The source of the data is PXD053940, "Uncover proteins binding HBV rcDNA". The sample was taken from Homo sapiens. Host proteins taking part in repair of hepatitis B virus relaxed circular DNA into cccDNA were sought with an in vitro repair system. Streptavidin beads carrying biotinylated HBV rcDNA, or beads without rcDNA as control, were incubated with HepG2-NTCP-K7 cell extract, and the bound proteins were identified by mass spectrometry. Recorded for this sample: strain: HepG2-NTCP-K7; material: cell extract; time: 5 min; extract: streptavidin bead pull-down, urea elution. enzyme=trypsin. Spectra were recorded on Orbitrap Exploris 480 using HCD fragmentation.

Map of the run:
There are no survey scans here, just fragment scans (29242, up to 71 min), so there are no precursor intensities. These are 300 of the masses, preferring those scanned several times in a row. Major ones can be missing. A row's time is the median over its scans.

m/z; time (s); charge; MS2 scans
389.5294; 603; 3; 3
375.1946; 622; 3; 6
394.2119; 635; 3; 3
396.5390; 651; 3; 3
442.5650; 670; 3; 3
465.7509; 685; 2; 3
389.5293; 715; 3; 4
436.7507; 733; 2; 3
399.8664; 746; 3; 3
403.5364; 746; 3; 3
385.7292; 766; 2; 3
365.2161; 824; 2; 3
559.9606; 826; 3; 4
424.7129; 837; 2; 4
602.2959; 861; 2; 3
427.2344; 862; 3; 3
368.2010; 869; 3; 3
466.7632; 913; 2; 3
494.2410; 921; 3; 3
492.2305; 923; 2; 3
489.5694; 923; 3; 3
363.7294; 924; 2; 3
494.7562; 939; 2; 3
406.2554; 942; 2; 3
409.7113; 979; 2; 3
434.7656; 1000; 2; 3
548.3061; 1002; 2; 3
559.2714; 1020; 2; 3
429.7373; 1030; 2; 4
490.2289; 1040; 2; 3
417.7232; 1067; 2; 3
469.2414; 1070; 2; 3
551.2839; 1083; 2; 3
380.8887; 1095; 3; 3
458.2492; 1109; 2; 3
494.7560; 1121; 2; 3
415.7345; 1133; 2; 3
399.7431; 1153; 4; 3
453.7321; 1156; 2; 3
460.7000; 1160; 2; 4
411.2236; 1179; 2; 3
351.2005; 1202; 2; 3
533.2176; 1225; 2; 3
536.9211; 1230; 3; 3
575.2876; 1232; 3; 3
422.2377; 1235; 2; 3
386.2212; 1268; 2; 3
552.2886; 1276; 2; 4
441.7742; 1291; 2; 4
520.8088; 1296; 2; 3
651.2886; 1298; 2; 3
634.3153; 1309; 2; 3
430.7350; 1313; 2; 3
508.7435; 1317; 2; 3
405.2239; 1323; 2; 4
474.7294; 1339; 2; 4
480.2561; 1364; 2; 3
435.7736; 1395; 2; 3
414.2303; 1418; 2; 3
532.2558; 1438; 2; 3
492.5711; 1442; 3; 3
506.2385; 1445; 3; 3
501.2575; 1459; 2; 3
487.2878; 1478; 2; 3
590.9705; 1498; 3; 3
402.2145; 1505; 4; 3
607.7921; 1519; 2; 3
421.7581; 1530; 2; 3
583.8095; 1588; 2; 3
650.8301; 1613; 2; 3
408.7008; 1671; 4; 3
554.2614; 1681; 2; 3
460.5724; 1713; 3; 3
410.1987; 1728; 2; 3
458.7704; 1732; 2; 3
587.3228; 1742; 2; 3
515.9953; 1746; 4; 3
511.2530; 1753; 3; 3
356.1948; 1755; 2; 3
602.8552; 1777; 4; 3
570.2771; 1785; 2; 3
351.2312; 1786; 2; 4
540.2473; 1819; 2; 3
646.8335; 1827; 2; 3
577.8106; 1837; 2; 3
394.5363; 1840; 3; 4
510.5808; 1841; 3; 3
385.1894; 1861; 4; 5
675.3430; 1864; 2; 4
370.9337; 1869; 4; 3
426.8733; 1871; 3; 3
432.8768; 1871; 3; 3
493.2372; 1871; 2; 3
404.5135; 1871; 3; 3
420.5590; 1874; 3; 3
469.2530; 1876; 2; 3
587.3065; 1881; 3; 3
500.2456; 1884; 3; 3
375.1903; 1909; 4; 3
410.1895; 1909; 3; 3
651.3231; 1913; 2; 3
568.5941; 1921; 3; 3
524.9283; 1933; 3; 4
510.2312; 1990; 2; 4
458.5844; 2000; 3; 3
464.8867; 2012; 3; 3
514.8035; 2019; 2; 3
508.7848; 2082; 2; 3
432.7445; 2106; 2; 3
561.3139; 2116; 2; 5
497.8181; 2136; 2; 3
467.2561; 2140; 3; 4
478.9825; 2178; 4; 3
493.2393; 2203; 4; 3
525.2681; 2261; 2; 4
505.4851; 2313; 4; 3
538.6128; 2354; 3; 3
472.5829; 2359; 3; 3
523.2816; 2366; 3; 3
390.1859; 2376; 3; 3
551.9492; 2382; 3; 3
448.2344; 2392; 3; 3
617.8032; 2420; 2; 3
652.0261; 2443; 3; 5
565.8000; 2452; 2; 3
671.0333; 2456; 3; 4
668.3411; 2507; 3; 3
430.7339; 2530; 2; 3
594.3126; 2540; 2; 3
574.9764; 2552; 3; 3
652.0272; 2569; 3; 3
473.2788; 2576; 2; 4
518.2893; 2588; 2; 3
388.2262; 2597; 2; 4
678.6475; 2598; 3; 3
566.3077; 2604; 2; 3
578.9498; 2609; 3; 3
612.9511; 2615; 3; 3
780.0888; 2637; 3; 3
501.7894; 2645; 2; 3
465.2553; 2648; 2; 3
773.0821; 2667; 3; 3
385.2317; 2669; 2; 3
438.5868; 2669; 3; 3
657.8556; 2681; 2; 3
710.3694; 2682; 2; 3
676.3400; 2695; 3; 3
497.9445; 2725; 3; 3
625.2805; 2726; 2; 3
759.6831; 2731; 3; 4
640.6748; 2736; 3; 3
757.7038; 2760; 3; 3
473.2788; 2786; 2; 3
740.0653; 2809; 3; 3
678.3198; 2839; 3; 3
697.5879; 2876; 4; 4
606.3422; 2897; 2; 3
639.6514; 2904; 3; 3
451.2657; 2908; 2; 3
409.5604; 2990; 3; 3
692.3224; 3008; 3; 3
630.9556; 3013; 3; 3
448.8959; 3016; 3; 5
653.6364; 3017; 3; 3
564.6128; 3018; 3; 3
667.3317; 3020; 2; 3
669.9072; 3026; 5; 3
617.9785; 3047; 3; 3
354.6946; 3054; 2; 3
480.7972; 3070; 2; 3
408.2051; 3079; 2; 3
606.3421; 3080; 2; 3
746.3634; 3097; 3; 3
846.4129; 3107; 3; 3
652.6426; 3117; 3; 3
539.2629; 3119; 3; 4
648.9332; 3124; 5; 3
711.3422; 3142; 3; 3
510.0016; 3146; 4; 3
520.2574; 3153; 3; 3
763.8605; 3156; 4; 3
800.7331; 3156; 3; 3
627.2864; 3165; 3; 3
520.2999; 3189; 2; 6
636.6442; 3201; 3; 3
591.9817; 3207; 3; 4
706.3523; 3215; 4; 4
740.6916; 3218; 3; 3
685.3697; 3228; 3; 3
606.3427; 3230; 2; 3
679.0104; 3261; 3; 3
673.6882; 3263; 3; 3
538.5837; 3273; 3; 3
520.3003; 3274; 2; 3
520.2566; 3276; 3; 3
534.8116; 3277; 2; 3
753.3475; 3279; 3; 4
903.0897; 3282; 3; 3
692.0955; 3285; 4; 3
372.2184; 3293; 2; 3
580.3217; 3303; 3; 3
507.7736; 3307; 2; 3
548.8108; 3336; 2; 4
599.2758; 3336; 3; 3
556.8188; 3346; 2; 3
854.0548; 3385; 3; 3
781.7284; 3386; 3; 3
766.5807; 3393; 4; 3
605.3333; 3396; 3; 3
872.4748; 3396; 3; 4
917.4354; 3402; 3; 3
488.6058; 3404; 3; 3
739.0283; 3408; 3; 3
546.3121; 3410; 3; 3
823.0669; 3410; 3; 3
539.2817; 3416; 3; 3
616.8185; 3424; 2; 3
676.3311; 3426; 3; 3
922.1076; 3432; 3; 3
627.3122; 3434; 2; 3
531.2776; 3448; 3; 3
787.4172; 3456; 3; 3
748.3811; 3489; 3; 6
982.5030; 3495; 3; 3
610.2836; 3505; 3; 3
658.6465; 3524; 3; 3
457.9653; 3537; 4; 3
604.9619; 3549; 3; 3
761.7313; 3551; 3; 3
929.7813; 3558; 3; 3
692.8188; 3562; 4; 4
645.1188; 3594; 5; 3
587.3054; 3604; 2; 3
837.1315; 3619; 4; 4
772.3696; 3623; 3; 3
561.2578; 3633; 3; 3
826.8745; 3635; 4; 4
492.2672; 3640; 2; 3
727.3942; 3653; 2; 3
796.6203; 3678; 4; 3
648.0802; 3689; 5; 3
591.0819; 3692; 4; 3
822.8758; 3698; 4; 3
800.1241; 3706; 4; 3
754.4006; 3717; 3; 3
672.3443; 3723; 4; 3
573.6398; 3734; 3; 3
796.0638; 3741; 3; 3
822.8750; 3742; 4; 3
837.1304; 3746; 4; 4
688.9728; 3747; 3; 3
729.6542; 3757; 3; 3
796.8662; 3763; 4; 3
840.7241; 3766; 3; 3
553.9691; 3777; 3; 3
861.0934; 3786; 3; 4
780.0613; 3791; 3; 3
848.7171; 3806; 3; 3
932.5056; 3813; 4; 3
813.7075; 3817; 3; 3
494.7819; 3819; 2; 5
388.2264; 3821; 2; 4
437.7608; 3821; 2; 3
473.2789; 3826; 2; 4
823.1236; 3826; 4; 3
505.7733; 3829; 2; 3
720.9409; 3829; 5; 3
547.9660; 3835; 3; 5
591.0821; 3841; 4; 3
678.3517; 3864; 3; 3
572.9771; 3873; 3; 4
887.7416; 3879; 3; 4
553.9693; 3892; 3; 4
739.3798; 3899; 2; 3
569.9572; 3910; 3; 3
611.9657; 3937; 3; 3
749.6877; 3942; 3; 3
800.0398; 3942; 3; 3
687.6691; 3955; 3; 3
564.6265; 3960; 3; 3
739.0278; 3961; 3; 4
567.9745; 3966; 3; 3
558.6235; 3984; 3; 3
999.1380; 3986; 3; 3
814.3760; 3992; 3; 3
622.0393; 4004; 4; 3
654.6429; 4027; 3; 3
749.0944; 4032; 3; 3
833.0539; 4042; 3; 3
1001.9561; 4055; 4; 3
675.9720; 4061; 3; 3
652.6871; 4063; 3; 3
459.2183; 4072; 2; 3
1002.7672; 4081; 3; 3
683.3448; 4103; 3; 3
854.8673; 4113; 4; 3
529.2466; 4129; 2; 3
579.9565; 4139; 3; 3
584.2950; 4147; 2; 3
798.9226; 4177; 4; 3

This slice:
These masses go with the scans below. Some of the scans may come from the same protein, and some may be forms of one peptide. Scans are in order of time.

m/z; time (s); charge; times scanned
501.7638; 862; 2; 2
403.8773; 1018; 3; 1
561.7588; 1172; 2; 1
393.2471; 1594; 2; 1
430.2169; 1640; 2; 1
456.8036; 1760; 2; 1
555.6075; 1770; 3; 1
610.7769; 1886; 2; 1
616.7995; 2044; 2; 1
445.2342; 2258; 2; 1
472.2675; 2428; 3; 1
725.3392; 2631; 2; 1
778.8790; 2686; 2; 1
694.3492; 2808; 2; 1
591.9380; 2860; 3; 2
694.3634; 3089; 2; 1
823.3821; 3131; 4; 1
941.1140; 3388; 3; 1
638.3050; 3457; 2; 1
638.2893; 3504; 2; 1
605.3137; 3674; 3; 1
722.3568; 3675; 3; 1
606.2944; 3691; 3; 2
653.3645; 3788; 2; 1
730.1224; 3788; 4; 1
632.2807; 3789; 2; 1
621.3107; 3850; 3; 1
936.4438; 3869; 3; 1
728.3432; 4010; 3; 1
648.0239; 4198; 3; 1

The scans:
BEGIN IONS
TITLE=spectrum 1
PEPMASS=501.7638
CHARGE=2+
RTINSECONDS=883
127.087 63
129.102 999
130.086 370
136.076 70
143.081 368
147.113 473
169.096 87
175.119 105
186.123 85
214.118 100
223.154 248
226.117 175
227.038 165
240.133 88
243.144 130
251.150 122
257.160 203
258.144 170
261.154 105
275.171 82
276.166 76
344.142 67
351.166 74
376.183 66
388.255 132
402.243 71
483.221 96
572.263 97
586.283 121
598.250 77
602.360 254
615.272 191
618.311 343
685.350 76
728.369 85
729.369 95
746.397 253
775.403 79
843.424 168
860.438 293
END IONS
What each peak is:
ion	m/z
y1	147.113
y2	275.171
y3	388.255
y5	618.311
y6	746.397
y7	860.438
b1	143.081
b5	615.272
y1-H2O	129.102
y1-NH3	130.086
y2-H2O	257.160
y2-NH3	258.144
y6-NH3	729.369
y7-NH3	843.424
b4-NH3	483.221
b5-NH3	598.250
NK internal	243.144
DDI internal	344.142
Best candidate: (carb)-VNKDDIQK
Confidence: 90%
Protein: Myosin-10 (MYH10, P35580) (or a close relative)

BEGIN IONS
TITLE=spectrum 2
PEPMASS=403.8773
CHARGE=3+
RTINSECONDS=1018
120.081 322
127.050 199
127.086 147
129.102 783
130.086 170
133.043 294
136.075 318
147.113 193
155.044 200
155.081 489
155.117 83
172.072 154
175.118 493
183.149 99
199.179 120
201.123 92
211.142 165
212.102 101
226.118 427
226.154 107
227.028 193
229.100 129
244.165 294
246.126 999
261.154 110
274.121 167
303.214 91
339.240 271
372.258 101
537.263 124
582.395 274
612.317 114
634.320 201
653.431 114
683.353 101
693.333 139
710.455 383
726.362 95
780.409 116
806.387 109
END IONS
What each peak is:
ion	m/z
y1	175.118
y4	612.317
y5	726.362
b2	274.121
y6-NH3	806.387
a1	133.043
a2	246.126
Best candidate: C(cam)IIPNHEK(carb)R
Confidence: 45%
Protein: Myosin-10 (MYH10, P35580) (or a close relative), if the peptide is right

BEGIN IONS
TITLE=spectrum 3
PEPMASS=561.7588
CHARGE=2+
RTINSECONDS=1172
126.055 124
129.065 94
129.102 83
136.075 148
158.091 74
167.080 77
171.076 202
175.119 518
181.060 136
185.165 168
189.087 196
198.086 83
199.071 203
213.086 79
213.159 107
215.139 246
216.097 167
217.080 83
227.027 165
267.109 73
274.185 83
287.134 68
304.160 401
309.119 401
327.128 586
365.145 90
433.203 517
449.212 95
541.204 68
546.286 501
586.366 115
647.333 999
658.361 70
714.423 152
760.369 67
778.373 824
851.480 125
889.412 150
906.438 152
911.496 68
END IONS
What each peak is:
ion	m/z
y1	175.119
y2	304.160
y3	433.203
y4	546.286
y5	647.333
y6	778.373
y7	906.438
b2	217.080
y1-NH3	158.091
y2-NH3	287.134
y6-H2O	760.369
y7-NH3	889.412
b2-H2O	199.071
b3-H2O	327.128
a2	189.087
SQ-H2O internal	198.086
TI internal	215.139
SQ internal	216.097
Best candidate: ESQMTIEER
Confidence: 99%
Protein: Supervillin (SVIL, O95425)

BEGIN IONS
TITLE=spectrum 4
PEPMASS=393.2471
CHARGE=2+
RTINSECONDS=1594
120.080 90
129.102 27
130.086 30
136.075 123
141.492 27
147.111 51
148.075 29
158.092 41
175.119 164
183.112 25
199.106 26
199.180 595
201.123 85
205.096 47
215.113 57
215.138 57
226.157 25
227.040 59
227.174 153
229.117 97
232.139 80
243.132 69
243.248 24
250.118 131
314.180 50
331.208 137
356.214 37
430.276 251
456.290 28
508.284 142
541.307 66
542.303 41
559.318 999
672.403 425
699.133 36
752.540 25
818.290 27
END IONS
What each peak is:
ion	m/z
y1	175.119
y2	232.139
y3	331.208
y4	430.276
y5	559.318
y6	672.403
b2	227.174
b3	356.214
y1-NH3	158.092
y2-NH3	215.113
y3-NH3	314.180
y5-H2O	541.307
a2	199.180
EV-CO internal	201.123
LE-CO internal	215.138
EV internal	229.117
LE internal	243.132
Best candidate: ILEVVGR
Confidence: 99%
Protein: DNA mismatch repair protein Mlh1 (MLH1, P40692)

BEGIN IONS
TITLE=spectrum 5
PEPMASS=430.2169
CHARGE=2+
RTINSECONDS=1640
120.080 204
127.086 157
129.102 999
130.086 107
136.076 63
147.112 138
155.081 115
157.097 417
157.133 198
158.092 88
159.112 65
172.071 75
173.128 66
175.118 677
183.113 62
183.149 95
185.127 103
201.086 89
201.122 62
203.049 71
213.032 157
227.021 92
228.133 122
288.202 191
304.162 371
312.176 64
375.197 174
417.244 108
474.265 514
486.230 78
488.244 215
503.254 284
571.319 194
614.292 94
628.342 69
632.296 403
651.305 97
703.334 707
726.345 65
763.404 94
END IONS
What each peak is:
ion	m/z
y1	175.118
y2	304.162
y3	375.197
y4	503.254
y5	632.296
y6	703.334
b1	157.097
b2	228.133
y1-NH3	158.092
y4-NH3	486.230
y5-H2O	614.292
a1	129.102
AE internal	201.086
Best candidate: (carb)-LAEQAER
Confidence: 90%
Protein: 14-3-3 protein theta (YWHAQ, P27348) (or a close relative)

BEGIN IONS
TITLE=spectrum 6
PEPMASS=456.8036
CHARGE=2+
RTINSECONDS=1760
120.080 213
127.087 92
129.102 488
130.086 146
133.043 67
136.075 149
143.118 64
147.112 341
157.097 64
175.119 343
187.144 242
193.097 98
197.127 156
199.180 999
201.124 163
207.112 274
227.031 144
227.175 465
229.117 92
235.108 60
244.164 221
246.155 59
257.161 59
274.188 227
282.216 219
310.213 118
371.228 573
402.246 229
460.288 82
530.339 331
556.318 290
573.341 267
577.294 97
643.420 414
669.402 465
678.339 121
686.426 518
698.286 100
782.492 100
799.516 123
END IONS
What each peak is:
ion	m/z
y1	175.119
y2	274.188
y3	402.246
y4	573.341
y5	686.426
y6	799.516
b2	227.175
y2-NH3	257.161
y4-NH3	556.318
y5-NH3	669.402
y6-NH3	782.492
a2	199.180
Best candidate: LLIK(carb)QVR
Confidence: 90%
Protein: Myosin-10 (MYH10, P35580)

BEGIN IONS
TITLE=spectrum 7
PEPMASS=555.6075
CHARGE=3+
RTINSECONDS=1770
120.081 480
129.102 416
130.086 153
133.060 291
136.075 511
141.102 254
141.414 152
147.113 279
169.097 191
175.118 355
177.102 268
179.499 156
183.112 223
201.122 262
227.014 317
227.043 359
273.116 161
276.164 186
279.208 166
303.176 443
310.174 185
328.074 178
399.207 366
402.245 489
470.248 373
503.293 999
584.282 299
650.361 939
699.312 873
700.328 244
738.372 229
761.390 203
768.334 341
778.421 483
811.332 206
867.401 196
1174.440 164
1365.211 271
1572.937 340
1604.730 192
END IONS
What each peak is:
ion	m/z
y1	175.118
y3	303.176
y4	402.245
y5	503.293
y6	650.361
y7	778.421
b4	399.207
b5	470.248
b6	584.282
b7	699.312
y7-NH3	761.390
b8-H2O	768.334
TV-H2O internal	183.112
TV internal	201.122
immonium F	120.081
Best candidate: (cam)-GRGAANDSTQFTVAGR
Confidence: 70%
Protein: Supervillin (SVIL, O95425), if the peptide is right

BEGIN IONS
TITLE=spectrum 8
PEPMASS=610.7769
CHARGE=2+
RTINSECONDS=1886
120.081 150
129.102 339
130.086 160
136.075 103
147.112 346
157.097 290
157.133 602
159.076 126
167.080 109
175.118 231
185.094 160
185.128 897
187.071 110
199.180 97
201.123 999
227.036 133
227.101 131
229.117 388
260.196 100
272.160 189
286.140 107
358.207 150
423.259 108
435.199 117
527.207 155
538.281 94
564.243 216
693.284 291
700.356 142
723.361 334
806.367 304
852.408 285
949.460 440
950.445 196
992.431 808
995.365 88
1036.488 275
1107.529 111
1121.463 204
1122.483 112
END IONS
What each peak is:
ion	m/z
y1	175.118
y3	435.199
y4	564.243
y5	693.284
y6	806.367
y8	992.431
y9	1121.463
b2	229.117
b3	286.140
a2	201.123
Best candidate: VEGELEEMER
Confidence: 99%
Protein: Myosin-10 (MYH10, P35580)
Probably mixed in: IASPEGQDYLK, 2+, precursor 610.81. Ions: y1 147.112, b2 185.128, y2 260.196, b3 272.160, y3 423.259, y4 538.281, y6 723.361, y7 852.408, y8 949.460, y9 1036.488, y10 1107.529

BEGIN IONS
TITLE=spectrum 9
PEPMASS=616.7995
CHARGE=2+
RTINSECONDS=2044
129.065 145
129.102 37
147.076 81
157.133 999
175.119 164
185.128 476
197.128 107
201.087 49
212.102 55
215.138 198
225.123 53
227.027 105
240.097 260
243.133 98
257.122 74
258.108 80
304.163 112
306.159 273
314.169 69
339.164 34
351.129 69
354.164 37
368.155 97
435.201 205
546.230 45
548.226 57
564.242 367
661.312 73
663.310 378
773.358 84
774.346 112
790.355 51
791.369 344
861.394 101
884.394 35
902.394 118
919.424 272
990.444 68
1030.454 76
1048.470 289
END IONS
What each peak is:
ion	m/z
y1	175.119
y2	306.159
y3	435.201
y4	564.242
y5	663.310
y6	791.369
y7	919.424
y8	1048.470
b2	185.128
b3	314.169
y4-H2O	546.230
y6-H2O	773.358
y6-NH3	774.346
y7-NH3	902.394
y8-H2O	1030.454
a2	157.133
EQ-H2O internal	240.097
QQ internal	257.122
EQ internal	258.108
Best candidate: ALEQQVEEMR
Confidence: 99%
Protein: Myosin-10 (MYH10, P35580)
Probably mixed in: ELEAELEDER, 2+, precursor 616.78. Ions: b2 243.133, y2 304.163, y4 548.226, y5 661.312, y6 790.355, y7 861.394

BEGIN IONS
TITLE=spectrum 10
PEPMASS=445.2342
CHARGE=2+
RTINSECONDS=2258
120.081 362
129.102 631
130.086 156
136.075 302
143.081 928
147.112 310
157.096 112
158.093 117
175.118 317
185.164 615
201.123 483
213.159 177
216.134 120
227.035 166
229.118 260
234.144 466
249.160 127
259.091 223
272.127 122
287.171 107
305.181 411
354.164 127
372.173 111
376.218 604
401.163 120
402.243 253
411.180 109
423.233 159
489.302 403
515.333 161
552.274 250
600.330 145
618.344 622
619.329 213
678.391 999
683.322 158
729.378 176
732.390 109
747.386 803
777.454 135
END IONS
What each peak is:
ion	m/z
y1	147.112
y2	234.144
y3	305.181
y4	376.218
y5	489.302
y6	618.344
y7	747.386
b1	143.081
b2	272.127
b3	401.163
y1-H2O	129.102
y1-NH3	130.086
y2-H2O	216.134
y3-H2O	287.171
y6-H2O	600.330
y7-H2O	729.378
EE internal	259.091
EEI-H2O internal	354.164
EEI internal	372.173
Best candidate: (carb)-VEEIAASK
Confidence: 85%
Protein: Large ribosomal subunit protein eL20 (RPL18A, Q02543)

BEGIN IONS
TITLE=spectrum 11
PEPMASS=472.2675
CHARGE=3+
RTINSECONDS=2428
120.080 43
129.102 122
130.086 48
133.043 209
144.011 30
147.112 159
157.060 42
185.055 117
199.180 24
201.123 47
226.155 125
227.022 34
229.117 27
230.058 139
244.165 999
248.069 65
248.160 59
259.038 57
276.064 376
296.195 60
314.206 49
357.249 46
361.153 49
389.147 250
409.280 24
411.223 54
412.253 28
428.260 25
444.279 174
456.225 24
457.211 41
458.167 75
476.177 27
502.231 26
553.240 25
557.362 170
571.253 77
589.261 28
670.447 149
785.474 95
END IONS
What each peak is:
ion	m/z
y1	147.112
y2	248.160
b4	412.253
y1-H2O	129.102
y1-NH3	130.086
Best candidate: QVLALQSQLADTK
Confidence: 75%
Alternative assignments: VTGSTNRWRLPK (prob. 5%)
Protein: Myosin-10 (MYH10, P35580), if the peptide is right

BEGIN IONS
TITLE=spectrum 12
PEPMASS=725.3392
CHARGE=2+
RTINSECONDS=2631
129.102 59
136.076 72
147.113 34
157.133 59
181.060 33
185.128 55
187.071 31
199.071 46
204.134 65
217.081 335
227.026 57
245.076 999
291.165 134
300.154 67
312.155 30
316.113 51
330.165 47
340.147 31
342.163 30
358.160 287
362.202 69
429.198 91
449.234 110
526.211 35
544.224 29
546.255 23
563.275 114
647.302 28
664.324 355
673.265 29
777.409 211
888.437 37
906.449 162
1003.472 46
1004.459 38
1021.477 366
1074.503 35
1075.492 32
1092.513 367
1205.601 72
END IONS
What each peak is:
ion	m/z
y1	147.113
y2	204.134
y3	291.165
y4	362.202
y5	449.234
y6	563.275
y7	664.324
y8	777.409
y9	906.449
y10	1021.477
y11	1092.513
y12	1205.601
b2	245.076
b3	358.160
b4	429.198
b5	544.224
b6	673.265
y1-H2O	129.102
y6-NH3	546.255
y7-NH3	647.302
y9-H2O	888.437
y10-H2O	1003.472
y10-NH3	1004.459
y11-H2O	1074.503
y11-NH3	1075.492
b3-H2O	340.147
b5-H2O	526.211
a2	217.081
a3	330.165
LA-CO internal	157.133
LA internal	185.128
AD internal	187.071
LAD internal	300.154
ADE internal	316.113
Best candidate: DELADEITNSASGK
Confidence: 99%
Protein: Myosin-10 (MYH10, P35580)

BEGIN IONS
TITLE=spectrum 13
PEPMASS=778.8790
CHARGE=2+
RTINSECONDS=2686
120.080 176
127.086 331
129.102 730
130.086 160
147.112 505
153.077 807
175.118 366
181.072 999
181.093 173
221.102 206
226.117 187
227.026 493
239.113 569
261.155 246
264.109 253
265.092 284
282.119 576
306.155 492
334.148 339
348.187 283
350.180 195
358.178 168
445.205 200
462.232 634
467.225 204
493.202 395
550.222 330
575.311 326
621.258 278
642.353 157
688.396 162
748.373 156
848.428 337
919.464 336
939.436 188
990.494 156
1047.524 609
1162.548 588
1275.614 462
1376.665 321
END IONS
What each peak is:
ion	m/z
y1	147.112
y2	261.155
y3	348.187
y4	462.232
y5	575.311
y6	688.396
y7	848.428
y8	919.464
y9	990.494
y10	1047.524
y11	1162.548
y13	1376.665
b1	181.072
b2	282.119
y1-H2O	129.102
y1-NH3	130.086
y4-NH3	445.205
b2-H2O	264.109
a1	153.077
Best candidate: (carb)-HTLDGAAC(cam)LLNSNK
Confidence: 85%
Protein: MOB-like protein phocein (MOB4, Q9Y3A3)

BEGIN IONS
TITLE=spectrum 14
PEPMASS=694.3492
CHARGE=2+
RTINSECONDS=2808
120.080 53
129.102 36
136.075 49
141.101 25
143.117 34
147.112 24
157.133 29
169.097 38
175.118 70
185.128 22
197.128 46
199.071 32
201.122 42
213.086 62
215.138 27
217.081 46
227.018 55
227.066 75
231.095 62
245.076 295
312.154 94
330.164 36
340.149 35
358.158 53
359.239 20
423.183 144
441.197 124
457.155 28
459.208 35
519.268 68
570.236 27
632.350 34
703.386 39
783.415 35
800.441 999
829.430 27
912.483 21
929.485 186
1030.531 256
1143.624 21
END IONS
What each peak is:
ion	m/z
y1	175.118
y3	359.239
y4	519.268
y5	632.350
y6	703.386
y7	800.441
y8	929.485
y9	1030.531
y10	1143.624
b2	245.076
b3	358.158
b4	459.208
y7-NH3	783.415
b2-H2O	227.066
b3-H2O	340.149
b4-H2O	441.197
b5-H2O	570.236
a2	217.081
a3	330.164
PA-CO internal	141.101
AI-CO internal	157.133
PA internal	169.097
AI internal	185.128
IT-H2O internal	197.128
TE-H2O internal	213.086
IT internal	215.138
TE internal	231.095
Best candidate: EDITEPAIC(cam)ALR
Confidence: 99%
Protein: Catenin beta-1 (CTNNB1, P35222)

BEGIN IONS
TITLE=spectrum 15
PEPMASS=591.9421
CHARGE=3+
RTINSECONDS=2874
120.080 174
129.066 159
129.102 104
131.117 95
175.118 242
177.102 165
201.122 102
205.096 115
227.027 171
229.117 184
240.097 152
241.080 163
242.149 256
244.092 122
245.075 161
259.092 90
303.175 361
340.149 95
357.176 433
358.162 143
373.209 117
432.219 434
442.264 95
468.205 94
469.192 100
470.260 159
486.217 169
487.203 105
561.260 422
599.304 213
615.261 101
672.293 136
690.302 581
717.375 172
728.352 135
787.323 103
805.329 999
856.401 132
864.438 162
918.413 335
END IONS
What each peak is:
ion	m/z
y1	175.118
y3	303.175
y4	432.219
y5	561.260
y6	690.302
y7	805.329
y8	918.413
b2	242.149
b3	357.176
b4	470.260
b5	599.304
b7	856.401
y6-H2O	672.293
y7-H2O	787.323
b3-NH3	340.149
a4	442.264
GA internal	129.066
DL-CO internal	201.122
DL internal	229.117
EE-H2O internal	241.080
QD internal	244.092
DE internal	245.075
EE internal	259.092
DLE internal	358.162
QDLE internal	486.217
DLEE internal	487.203
Best candidate: IQDLEEQLDEEEGAR
Confidence: 99%
Protein: Myosin-10 (MYH10, P35580)

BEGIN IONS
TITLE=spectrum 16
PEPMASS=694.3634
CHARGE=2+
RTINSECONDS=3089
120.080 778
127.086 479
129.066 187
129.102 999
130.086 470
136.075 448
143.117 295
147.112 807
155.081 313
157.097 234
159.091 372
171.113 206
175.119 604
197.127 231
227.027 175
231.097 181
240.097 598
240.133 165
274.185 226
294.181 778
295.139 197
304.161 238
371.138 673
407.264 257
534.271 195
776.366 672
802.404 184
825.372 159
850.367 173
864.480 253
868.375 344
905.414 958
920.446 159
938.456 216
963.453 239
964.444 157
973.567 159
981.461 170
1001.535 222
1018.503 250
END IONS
What each peak is:
ion	m/z
y1	147.112
y2	294.181
y3	407.264
y7	864.480
y8	1001.535
b1	157.097
b7	868.375
b8	981.461
y1-NH3	130.086
b2-H2O	240.133
b7-H2O	850.367
b8-H2O	963.453
a1	129.102
TE internal	231.097
immonium F	120.080
Best candidate: (carb)-LTEHNETILFK
Confidence: 85%
Protein: Supervillin (SVIL, O95425)

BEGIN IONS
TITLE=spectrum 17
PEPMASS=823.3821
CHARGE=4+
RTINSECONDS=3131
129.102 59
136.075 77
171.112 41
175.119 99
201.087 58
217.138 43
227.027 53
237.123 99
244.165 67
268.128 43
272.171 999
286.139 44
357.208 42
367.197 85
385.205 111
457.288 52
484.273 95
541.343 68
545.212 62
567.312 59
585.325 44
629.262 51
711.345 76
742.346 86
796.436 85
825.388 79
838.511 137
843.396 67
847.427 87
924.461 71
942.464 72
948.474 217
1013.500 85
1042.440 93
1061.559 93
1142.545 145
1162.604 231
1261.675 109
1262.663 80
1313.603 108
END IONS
What each peak is:
ion	m/z
y1	175.119
y2	272.171
y11	1313.603
b5	629.262
b6	742.346
b7	843.396
b8	942.464
b9	1013.500
b10	1142.545
b7-H2O	825.388
b8-H2O	924.461
VA internal	171.112
AE internal	201.087
immonium Y	136.075
Best candidate: AYHEQLTVAEITNAC(cam)FEPANQM(ox)VKC(cam)D(-h2o)PR
Confidence: 25%
Alternative assignments: AYHEQLTVAEITNAC(cam)FEP(ox)ANQMVKC(cam)D(-h2o)PR (prob. 5%)
Protein: Tubulin alpha-1C chain (TUBA1C, Q9BQE3), if the peptide is right

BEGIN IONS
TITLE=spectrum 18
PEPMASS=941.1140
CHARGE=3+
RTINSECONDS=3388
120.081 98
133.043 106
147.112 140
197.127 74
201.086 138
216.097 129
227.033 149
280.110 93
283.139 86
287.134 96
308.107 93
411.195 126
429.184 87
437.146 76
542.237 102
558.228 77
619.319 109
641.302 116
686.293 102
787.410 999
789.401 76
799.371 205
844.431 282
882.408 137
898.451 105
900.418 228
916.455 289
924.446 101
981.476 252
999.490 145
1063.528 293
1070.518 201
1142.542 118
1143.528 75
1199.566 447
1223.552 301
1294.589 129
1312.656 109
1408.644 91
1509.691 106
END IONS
What each peak is:
ion	m/z
y1	147.112
y5	619.319
y7	787.410
y8	916.455
y9	1063.528
y10	1223.552
y11	1294.589
y12	1408.644
y13	1509.691
b3	429.184
b4	558.228
b5	686.293
b6	799.371
b7	900.418
b8	999.490
b9	1070.518
b10	1199.566
b11	1312.656
y8-H2O	898.451
b7-H2O	882.408
b8-H2O	981.476
AE internal	201.086
TN internal	216.097
C(cam)F-CO internal	280.110
PAN internal	283.139
TNA internal	287.134
C(cam)F internal	308.107
PANQ internal	411.195
C(cam)FE internal	437.146
PANQM internal	542.237
PANQMV internal	641.302
immonium F	120.081
immonium C(cam)	133.043
Best candidate: (cam)-AYHEQLTVAEITNAC(cam)FEPANQMVK
Confidence: 65%
Alternative assignments: AYH(cam)EQLTVAEITNAC(cam)FEPANQMVK (prob. 10%)
Protein: Tubulin alpha-1C chain (TUBA1C, Q9BQE3), if the peptide is right

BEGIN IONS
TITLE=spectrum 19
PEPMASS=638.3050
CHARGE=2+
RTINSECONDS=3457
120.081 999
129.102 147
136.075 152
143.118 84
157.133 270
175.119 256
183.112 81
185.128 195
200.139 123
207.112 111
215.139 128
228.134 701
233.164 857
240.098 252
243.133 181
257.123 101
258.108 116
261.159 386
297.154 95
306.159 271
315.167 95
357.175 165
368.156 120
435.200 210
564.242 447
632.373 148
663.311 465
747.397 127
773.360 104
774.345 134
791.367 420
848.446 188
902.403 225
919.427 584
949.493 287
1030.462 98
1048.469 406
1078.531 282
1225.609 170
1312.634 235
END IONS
Relative to scan 9, this peptide measures about 43.01 Da heavier. Recurring here: scan 9's y1, y2, y3, y4, y5, y6, y7 and y8. Moved by the same mass: scan 9's b2 to 228.134, b3 to 357.175.
What each peak is:
ion	m/z
y1	175.119
y2	306.159
y3	435.200
y4	564.242
y5	663.311
y6	791.367
y7	919.427
y8	1048.469
b2	228.134
b3	357.175
y6-H2O	773.360
y6-NH3	774.345
y7-NH3	902.403
y8-H2O	1030.462
a2	200.139
LE-CO internal	215.139
EQ-H2O internal	240.098
LE internal	243.133
QQ internal	257.123
EQ internal	258.108
Best candidate: (carb)-ALEQQVEEMR
Confidence: 80%
Protein: Myosin-10 (MYH10, P35580), if the peptide is right

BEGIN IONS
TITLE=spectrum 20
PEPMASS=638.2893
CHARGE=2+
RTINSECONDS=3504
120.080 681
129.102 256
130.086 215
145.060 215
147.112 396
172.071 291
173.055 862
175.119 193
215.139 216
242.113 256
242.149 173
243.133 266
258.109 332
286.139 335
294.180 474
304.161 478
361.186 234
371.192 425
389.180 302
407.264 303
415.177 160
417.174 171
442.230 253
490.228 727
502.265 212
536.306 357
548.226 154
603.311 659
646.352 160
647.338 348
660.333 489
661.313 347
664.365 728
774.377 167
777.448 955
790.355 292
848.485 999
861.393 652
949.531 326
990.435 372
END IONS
What each peak is:
ion	m/z
y1	175.119
y2	304.161
y4	548.226
y5	661.313
y6	790.355
y7	861.393
y8	990.435
b1	173.055
b2	286.139
b3	415.177
a1	145.060
Best candidate: (carb)-ELEAELEDER
Confidence: 90%
Protein: Myosin-10 (MYH10, P35580)

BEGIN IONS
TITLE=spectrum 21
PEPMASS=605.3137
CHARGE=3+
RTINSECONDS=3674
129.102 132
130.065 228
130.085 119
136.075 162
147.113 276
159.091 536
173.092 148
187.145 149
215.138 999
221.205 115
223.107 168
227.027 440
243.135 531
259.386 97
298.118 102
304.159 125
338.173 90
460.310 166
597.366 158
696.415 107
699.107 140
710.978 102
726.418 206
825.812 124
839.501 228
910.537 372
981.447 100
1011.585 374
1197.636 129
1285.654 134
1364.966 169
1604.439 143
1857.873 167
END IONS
What each peak is:
ion	m/z
y1	147.113
y3++	187.145
y4	460.310
y5	597.366
y6	726.418
y7	839.501
y8	910.537
y9	1011.585
b2	243.135
y1-H2O	129.102
y1-NH3	130.085
a2	215.138
TA internal	173.092
immonium W	159.091
Best candidate: LEEASSWTAIEHSLLK
Confidence: 99%
Protein: Mediator of RNA polymerase II transcription subunit 24 (MED24, O75448)

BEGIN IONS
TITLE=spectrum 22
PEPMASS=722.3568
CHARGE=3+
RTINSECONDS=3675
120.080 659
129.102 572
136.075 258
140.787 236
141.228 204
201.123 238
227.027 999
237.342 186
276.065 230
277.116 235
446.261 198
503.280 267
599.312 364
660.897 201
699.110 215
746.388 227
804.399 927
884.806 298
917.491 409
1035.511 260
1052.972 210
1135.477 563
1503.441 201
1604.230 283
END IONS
What each peak is:
ion	m/z
y4	503.280
y7	804.399
y8	917.491
b5	599.312
b9	1135.477
y1-H2O	129.102
C(cam)D internal	276.065
immonium F	120.080
Best candidate: KNENIFNC(cam)DLIDSVDQIK
Confidence: 90%
Protein: Isoform 4 of Xin actin-binding repeat-containing protein 2 (XIRP2, A4UGR9-4) (or a close relative)

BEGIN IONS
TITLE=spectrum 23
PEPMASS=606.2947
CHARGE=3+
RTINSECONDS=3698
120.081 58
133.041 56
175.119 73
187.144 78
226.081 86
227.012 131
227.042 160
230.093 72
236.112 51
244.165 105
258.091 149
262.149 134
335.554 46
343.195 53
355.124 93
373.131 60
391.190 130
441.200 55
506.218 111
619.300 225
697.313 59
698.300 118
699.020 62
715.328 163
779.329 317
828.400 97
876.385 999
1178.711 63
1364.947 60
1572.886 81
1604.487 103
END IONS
What each peak is:
ion	m/z
y1	175.119
y2	262.149
y3	391.190
y4	506.218
y5	619.300
y6	779.329
y7	876.385
b3	373.131
b7	715.328
b8	828.400
b2-H2O	226.081
b3-H2O	355.124
b7-H2O	697.313
b7-NH3	698.300
PC(cam)-CO internal	230.093
PC(cam) internal	258.091
ITGA internal	343.195
immonium C(cam)	133.041
Best candidate: ENEITGALLPC(cam)LDESR
Confidence: 99%
Protein: Deoxynucleoside triphosphate triphosphohydrolase SAMHD1 (SAMHD1, Q9Y3Z3)

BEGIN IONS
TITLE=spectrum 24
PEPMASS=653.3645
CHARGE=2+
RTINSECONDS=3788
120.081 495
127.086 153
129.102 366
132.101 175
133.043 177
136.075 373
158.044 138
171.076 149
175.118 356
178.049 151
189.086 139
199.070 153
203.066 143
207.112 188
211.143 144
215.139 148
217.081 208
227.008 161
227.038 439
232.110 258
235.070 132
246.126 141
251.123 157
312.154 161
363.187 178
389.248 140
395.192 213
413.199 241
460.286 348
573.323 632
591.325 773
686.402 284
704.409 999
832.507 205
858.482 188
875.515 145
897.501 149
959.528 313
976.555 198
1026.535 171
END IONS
What each peak is:
ion	m/z
y1	175.118
y3	389.248
y4	460.286
y5	591.325
y6	704.409
y7	875.515
y8	976.555
b2	217.081
y6-H2O	686.402
y7-NH3	858.482
y8-NH3	959.528
b2-H2O	199.070
b3-H2O	312.154
b4-H2O	413.199
a2	189.086
LT internal	215.139
Best candidate: ESLTK(carb)LMATLR
Confidence: 90%
Protein: Myosin-10 (MYH10, P35580)

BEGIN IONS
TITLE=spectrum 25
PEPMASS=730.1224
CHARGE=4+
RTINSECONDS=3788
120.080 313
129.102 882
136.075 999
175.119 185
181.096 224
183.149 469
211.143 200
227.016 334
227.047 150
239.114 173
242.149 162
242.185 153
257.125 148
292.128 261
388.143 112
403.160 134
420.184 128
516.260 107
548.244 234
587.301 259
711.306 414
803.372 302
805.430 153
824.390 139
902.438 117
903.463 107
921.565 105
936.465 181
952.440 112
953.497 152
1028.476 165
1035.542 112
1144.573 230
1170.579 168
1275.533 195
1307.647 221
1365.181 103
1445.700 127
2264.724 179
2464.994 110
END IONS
What each peak is:
ion	m/z
y1	175.119
y4	516.260
y5	587.301
y7	803.372
y8	902.438
y10	1144.573
y11	1307.647
b2	292.128
b3	420.184
b4	548.244
b5	711.306
b6	824.390
b7	952.440
b3-NH3	403.160
PL-CO internal	183.149
PL internal	211.143
TH internal	239.114
LQ internal	242.149
QQ internal	257.125
immonium F	120.080
immonium Y	136.075
Best candidate: YQQQYLQPLPLTHYELVTDAFGHR
Confidence: 99%
Protein: RNA-binding protein 15 (RBM15, Q96T37)

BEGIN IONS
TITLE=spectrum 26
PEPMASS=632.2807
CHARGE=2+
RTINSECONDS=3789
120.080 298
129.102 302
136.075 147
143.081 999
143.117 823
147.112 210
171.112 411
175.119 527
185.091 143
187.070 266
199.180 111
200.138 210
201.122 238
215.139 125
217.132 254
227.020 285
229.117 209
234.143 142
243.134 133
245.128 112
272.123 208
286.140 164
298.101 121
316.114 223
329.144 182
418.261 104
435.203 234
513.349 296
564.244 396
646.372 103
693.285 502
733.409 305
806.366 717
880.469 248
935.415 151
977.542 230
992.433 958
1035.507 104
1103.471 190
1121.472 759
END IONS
Compared with scan 8, the neutral mass is about 43.01 Da heavier. Recurring here: scan 8's y1, y3, y4, y5, y6, y8 and y9. Shifted by that mass: that scan's b2 to 272.123, b3 to 329.144.
What each peak is:
ion	m/z
y1	175.119
y3	435.203
y4	564.244
y5	693.285
y6	806.366
y7	935.415
y8	992.433
y9	1121.472
b1	143.081
b2	272.123
b3	329.144
y9-H2O	1103.471
EG internal	187.070
EL-CO internal	215.139
EL internal	243.134
EGE-H2O internal	298.101
EGE internal	316.114
Best candidate: (carb)-VEGELEEMER
Confidence: 85%
Protein: Myosin-10 (MYH10, P35580)

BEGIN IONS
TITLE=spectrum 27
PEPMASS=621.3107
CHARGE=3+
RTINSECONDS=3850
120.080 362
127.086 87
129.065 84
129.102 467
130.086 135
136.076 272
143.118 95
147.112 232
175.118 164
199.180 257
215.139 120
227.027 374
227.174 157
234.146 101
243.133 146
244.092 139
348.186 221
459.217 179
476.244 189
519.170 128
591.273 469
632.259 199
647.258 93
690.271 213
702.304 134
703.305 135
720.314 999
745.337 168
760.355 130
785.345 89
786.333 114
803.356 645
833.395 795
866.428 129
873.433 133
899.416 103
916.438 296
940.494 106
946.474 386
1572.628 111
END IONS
What each peak is:
ion	m/z
y1	147.112
y2	234.146
y3	348.186
y4	476.244
y5	591.273
y6	720.314
y7	833.395
y8	946.474
b5	690.271
b6	803.356
b7	916.438
y1-H2O	129.102
y1-NH3	130.086
y4-NH3	459.217
y6-H2O	702.304
b6-H2O	785.345
b6-NH3	786.333
b7-NH3	899.416
IL-CO internal	199.180
EI-CO internal	215.139
IL internal	227.174
EI internal	243.133
DQ internal	244.092
MEEE internal	519.170
Best candidate: (carb)-KMEEEILLLEDQNSK
Confidence: 40%
Alternative assignments: K(carb)MEEEILLLEDQNSK (prob. 35%)
Protein: Myosin-10 (MYH10, P35580), if the peptide is right

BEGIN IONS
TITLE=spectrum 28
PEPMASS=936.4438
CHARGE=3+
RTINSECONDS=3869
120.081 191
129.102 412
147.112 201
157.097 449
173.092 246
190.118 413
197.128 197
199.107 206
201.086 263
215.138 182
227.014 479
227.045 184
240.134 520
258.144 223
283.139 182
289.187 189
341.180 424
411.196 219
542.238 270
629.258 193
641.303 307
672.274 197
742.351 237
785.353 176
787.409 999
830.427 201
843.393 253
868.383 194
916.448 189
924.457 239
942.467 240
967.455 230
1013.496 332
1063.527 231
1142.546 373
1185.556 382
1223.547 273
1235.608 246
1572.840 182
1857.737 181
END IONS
What each peak is: none made
Best candidate: no peptide assigned

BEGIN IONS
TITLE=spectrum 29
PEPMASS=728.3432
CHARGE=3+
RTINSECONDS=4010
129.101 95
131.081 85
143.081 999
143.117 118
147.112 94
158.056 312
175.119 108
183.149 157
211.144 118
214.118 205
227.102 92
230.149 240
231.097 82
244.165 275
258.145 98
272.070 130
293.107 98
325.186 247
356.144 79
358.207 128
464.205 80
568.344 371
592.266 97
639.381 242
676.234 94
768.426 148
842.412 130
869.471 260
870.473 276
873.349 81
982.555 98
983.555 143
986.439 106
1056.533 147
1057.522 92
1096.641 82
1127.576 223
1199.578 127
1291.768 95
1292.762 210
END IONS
What each peak is:
ion	m/z
y1	175.119
y4	464.205
y5	592.266
y7	842.412
y9	1056.533
y10	1127.576
b1	158.056
b2-NH3	272.070
Best candidate: (carb)-NMDPLNDNVATLLHQSSDR
Confidence: 35%
Protein: Myosin-10 (MYH10, P35580), if the peptide is right

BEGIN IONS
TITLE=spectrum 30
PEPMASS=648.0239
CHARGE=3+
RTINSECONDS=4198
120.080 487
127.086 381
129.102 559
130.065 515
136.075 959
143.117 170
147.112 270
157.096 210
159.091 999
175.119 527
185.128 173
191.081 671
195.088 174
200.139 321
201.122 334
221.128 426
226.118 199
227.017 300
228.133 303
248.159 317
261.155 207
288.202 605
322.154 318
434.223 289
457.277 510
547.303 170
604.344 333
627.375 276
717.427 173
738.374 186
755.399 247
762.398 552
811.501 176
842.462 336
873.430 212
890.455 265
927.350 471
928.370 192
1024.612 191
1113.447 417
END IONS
What each peak is:
ion	m/z
y1	147.112
y2	248.159
y4	434.223
y5	547.303
y7	762.398
y8	890.455
b2	228.133
b6	755.399
y1-H2O	129.102
y8-NH3	873.430
b6-NH3	738.374
a2	200.139
Best candidate: NLEK(carb)QVLALQSQLADTK
Confidence: 35%
Protein: Myosin-10 (MYH10, P35580), if the peptide is right

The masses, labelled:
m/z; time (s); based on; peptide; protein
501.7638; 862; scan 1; (carb)-VNKDDIQK; MYH10 (or a close relative)
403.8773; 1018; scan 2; C(cam)IIPNHEK(carb)R (only a guess); MYH10 (or a close relative), if the peptide is right
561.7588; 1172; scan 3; ESQMTIEER; SVIL
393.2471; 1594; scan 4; ILEVVGR; MLH1
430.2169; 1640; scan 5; (carb)-LAEQAER; YWHAQ (or a close relative)
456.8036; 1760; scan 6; LLIK(carb)QVR; MYH10
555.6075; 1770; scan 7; (cam)-GRGAANDSTQFTVAGR (uncertain); SVIL, if the peptide is right
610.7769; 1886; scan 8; VEGELEEMER; MYH10
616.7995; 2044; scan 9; ALEQQVEEMR; MYH10
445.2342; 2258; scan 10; (carb)-VEEIAASK; RPL18A
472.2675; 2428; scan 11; QVLALQSQLADTK (uncertain); MYH10, if the peptide is right
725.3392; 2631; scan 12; DELADEITNSASGK; MYH10
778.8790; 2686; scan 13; (carb)-HTLDGAAC(cam)LLNSNK; MOB4
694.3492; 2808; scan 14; EDITEPAIC(cam)ALR; CTNNB1
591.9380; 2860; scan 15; IQDLEEQLDEEEGAR; MYH10
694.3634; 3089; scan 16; (carb)-LTEHNETILFK; SVIL
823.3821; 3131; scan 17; AYHEQLTVAEITNAC(cam)FEPANQM(ox)VKC(cam)D(-h2o)PR (only a guess); TUBA1C, if the peptide is right
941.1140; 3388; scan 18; (cam)-AYHEQLTVAEITNAC(cam)FEPANQMVK (uncertain); TUBA1C, if the peptide is right
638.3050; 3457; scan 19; (carb)-ALEQQVEEMR (uncertain); MYH10, if the peptide is right
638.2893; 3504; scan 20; (carb)-ELEAELEDER; MYH10
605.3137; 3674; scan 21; LEEASSWTAIEHSLLK; MED24
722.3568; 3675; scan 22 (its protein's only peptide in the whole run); KNENIFNC(cam)DLIDSVDQIK; XIRP2 (or a close relative) (rests on one peptide)
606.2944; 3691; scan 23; ENEITGALLPC(cam)LDESR; SAMHD1
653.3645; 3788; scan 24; ESLTK(carb)LMATLR; MYH10
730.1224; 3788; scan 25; YQQQYLQPLPLTHYELVTDAFGHR; RBM15
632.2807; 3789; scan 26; (carb)-VEGELEEMER; MYH10
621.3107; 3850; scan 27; (carb)-KMEEEILLLEDQNSK (only a guess); MYH10, if the peptide is right
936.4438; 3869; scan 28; not assigned; -
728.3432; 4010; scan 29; (carb)-NMDPLNDNVATLLHQSSDR (only a guess); MYH10, if the peptide is right
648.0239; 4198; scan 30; NLEK(carb)QVLALQSQLADTK (only a guess); MYH10, if the peptide is right

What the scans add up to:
- Scans 1, 6, 8, 9, 12, 15, 20, 24 and 26: 8 peptides of Myosin-10 (MYH10, P35580). These scans cover residues 71-78, 659-669, 871-880, 952-966, 1536-1545, 1593-1609 and 1711-1724 of its 1976 residues. 1 of the peptides could also come from a close relative. Scans 2, 11, 19, 27, 29 and 30 may belong here too.
- Scans 3 and 16: 2 peptides of Supervillin (SVIL, O95425). These scans cover residues 1179-1187 and 1666-1676 of its 2214 residues. Scan 7 may belong here too.